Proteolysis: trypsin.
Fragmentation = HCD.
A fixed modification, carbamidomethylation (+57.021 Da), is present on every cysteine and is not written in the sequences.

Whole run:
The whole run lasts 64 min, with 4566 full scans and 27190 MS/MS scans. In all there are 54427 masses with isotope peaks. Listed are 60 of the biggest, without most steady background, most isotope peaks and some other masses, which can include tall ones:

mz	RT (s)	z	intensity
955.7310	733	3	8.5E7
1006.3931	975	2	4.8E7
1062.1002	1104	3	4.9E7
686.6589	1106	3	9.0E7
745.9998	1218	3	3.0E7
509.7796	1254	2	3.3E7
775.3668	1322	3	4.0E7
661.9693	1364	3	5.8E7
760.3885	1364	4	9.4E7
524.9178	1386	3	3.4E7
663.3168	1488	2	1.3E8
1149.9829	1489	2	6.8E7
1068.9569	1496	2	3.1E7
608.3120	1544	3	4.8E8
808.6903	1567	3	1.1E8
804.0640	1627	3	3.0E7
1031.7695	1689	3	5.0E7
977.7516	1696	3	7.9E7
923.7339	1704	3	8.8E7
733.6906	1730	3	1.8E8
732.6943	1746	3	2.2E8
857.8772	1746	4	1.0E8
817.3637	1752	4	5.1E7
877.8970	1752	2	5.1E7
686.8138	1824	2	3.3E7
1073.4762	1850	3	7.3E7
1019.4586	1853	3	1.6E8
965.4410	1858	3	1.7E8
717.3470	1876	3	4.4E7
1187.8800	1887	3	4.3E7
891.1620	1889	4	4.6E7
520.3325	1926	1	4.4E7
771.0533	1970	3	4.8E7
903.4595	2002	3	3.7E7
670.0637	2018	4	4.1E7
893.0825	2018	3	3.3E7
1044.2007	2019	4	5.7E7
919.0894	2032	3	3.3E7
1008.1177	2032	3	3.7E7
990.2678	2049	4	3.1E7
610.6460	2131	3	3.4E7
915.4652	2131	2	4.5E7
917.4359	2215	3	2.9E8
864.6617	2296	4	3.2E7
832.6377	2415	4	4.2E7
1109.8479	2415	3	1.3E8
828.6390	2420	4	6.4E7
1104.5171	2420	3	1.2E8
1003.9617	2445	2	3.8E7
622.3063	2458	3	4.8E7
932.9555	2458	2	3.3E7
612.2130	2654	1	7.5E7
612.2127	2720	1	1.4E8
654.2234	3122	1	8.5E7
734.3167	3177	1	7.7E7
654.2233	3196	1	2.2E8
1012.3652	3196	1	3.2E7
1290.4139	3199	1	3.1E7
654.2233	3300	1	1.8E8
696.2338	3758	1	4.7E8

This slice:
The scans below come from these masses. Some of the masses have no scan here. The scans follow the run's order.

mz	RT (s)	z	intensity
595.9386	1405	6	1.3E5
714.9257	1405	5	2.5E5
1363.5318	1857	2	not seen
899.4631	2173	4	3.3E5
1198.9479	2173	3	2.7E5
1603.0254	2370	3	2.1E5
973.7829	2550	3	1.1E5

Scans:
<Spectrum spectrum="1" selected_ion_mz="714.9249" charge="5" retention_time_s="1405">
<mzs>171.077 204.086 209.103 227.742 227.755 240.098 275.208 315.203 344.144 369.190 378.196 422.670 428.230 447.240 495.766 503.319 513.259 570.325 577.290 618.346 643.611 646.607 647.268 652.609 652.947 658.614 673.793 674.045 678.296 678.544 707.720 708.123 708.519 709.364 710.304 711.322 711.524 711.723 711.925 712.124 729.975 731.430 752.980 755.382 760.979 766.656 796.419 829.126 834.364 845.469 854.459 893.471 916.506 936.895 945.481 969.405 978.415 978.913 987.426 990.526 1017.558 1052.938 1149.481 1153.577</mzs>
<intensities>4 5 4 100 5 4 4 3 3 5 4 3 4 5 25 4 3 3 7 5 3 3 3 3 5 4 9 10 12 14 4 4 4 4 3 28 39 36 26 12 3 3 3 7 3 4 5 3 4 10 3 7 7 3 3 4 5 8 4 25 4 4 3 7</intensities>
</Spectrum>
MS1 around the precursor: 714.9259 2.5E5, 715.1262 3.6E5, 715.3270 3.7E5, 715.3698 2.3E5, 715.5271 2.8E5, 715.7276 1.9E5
Fragment annotation:
ion	m/z
b(2)-H2O+	240.098
y(2)+	275.208
int DLD	344.144
b(7)-H2O++	422.670
y(4)+	503.319
y(5)+	618.346
b(18)+++	658.614
b(12)++	710.304
precursor-H2O^5	711.322
precursor-NH3^5	711.524
precursor-NH3^5 M+1	711.723
precursor-NH3^5 M+2	711.925
precursor-NH3^5 M+3	712.124
y(6)+	731.430
y(7)+	845.469
y(8)+	916.506
b(17)++	936.895
b(18)-H2O++	978.415
b(18)-NH3++	978.913
b(18)++	987.426
y(9)+	1017.558
b(19)++	1052.938
Match: EQHQHSDLDSNQTHSAGTMTSSSSTANIDDLKK
Conf.: 0.90
Alternatives: n/a
Probable second peptide in the scan: HAPPPPSAVNGQPPPEPSAPAK (3+, m/z 715.04): b(2)+ 209.103, y(3)+ 315.203, y(6)+ 570.325, b(8)+ 755.382, y(8)+ 796.419, y(9)+ 893.471, y(10)+ 990.526, b(12)+ 1153.577

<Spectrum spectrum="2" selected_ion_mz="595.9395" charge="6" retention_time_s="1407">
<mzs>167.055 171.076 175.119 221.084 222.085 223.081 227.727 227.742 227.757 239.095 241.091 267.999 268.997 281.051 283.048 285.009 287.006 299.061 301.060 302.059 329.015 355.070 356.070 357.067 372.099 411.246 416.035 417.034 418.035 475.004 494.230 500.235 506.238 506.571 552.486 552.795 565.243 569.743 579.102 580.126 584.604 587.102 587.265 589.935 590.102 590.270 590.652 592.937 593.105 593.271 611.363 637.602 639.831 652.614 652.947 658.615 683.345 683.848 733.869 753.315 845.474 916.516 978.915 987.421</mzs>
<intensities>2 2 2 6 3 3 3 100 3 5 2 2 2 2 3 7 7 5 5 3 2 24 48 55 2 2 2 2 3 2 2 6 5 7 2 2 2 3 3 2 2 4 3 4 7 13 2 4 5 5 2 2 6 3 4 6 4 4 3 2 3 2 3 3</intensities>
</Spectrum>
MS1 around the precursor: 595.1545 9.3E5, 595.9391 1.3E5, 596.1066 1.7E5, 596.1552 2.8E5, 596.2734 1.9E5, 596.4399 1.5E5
Same neutral mass as scan 1, in a different charge state and at about the same time. Shared peaks include that scan's b(18)++, b(18)+++, y(7)+ and y(8)+.
Fragment annotation:
ion	m/z
y(10)++	552.795
precursor-H2O^6	592.937
precursor-NH3^6	593.105
precursor-NH3^6 M+1	593.271
y(12)++	639.831
b(18)+++	658.615
y(13)++	683.345
y(13)++ M+1	683.848
y(14)++	733.869
y(7)+	845.474
y(8)+	916.516
b(18)-NH3++	978.915
b(18)++	987.421
Match: EQHQHSDLDSNQTHSAGTMTSSSSTANIDDLKK
Conf.: 0.60
Alternatives: n/a

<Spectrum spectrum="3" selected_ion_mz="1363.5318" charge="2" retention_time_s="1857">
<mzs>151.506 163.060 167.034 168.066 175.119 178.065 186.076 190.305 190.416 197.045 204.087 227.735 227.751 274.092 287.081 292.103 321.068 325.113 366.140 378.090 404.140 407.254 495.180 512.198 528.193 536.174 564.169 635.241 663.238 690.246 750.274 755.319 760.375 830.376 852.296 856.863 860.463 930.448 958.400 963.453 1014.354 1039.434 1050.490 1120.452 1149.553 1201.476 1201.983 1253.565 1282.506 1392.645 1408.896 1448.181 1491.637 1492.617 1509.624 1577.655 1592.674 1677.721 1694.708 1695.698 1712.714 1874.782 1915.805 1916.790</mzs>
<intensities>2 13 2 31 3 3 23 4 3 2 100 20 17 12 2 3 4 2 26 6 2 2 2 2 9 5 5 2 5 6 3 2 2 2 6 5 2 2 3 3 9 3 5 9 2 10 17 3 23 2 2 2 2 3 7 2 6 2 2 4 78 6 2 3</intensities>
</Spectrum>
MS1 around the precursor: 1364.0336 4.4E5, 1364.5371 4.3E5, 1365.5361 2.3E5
Fragment annotation:
ion	m/z
HexNAc-2H2O	168.066
y(1)+	175.119
HexNAc-H2O	186.076
HexNAc	204.087
b(2)+	321.068
HexHexNAc	366.140
b(3)+	378.090
int CGW	404.140
Hex2HexNAc	528.193
a(4)+	536.174
b(4)+	564.169
a(5)+	635.241
b(5)+	663.238
b(6)+	750.274
Y0++	755.319
y(6)+	760.375
y(7)-NH3+	830.376
Y1++	856.863
Y2++	958.400
Y3++	1039.434
Y4++	1120.452
Y5++	1201.476
Y5++ M+1	1201.983
Y0+	1509.624
Y1+	1712.714
Y2+	1915.805
Match: CCGWVSPSNWTR with an N-glycan of about 1216 Da, composition not settled
Conf.: 0.90
Alternatives: n/a

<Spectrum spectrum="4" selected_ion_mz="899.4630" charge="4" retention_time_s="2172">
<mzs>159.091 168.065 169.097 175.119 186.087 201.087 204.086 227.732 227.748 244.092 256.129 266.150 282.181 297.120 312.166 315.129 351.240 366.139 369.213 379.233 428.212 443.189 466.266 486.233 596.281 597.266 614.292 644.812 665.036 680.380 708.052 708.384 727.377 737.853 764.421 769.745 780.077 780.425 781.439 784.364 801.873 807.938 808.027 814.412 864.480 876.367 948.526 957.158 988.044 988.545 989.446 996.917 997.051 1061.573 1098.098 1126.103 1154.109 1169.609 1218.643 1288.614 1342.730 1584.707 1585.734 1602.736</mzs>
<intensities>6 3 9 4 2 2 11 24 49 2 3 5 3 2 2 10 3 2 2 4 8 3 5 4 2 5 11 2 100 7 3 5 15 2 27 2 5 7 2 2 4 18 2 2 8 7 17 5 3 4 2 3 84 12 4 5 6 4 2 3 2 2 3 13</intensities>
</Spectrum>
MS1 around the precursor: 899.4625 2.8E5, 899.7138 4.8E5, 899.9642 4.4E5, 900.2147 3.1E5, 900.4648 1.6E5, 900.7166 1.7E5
Fragment annotation:
ion	m/z
immonium W	159.091
int PA	169.097
y(1)+	175.119
int GAG	186.087
int AE	201.087
b(2)+	244.092
int SPA	256.129
int PPA	266.150
int PAL	282.181
b(3)-H2O+	297.120
y(3)-NH3+	312.166
b(3)+	315.129
int PALS	369.213
int PPAL	379.233
b(4)+	428.212
int PPALS	466.266
int DALW	486.233
b(5)-H2O+	596.281
b(5)-NH3+	597.266
b(5)+	614.292
y(21)+++	665.036
y(14)++	680.380
y(22)+++	708.052
y(22)+++ M+1	708.384
b(6)+	727.377
y(16)++	764.421
y(25)+++	769.745
y(17)++	807.938
b(7)+	814.412
y(18)++	864.480
y(20)++	948.526
y(21)-H2O++	988.044
y(21)-NH3++	988.545
y(21)++	997.051
y(22)++	1061.573
y(25)++	1154.109
b(13)+	1288.614
y(14)-NH3+	1342.730
b(17)+	1602.736
Match: QDALWISTSSAGAGGAEPPALSPAPASPARPVSPAPGR
Conf.: 0.90
Alternatives: n/a

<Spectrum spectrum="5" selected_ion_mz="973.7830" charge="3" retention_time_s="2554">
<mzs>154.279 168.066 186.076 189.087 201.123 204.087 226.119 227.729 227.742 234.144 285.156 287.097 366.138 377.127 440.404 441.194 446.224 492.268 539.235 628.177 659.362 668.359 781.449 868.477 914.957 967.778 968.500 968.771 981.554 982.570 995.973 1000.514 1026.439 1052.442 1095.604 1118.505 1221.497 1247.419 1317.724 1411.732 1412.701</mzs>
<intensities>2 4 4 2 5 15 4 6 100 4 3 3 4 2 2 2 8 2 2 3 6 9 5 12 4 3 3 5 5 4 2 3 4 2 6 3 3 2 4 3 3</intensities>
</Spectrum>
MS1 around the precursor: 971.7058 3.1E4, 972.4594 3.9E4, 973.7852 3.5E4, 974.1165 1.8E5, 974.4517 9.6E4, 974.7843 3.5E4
Fragment annotation:
ion	m/z
y(2)+	234.144
b(3)+	287.097
y(6)+	668.359
y(7)+	781.449
y(8)+	868.477
precursor-H2O+++	967.778
y(9)+	981.554
y(10)+	1095.604
b(13)+	1221.497
Match: GNDTDSGTGSTVENSSSDLNLSISSFLSK
Conf.: 0.90
Alternatives: n/a

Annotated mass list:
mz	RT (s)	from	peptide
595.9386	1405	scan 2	EQHQHSDLDSNQTHSAGTMTSSSSTANIDDLKK (uncertain)
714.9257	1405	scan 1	EQHQHSDLDSNQTHSAGTMTSSSSTANIDDLKK
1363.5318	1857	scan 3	CCGWVSPSNWTR carrying about 1216 Da of N-glycan of unsettled composition
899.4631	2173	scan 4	QDALWISTSSAGAGGAEPPALSPAPASPARPVSPAPGR
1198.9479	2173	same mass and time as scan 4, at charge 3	QDALWISTSSAGAGGAEPPALSPAPASPARPVSPAPGR
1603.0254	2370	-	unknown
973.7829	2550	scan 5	GNDTDSGTGSTVENSSSDLNLSISSFLSK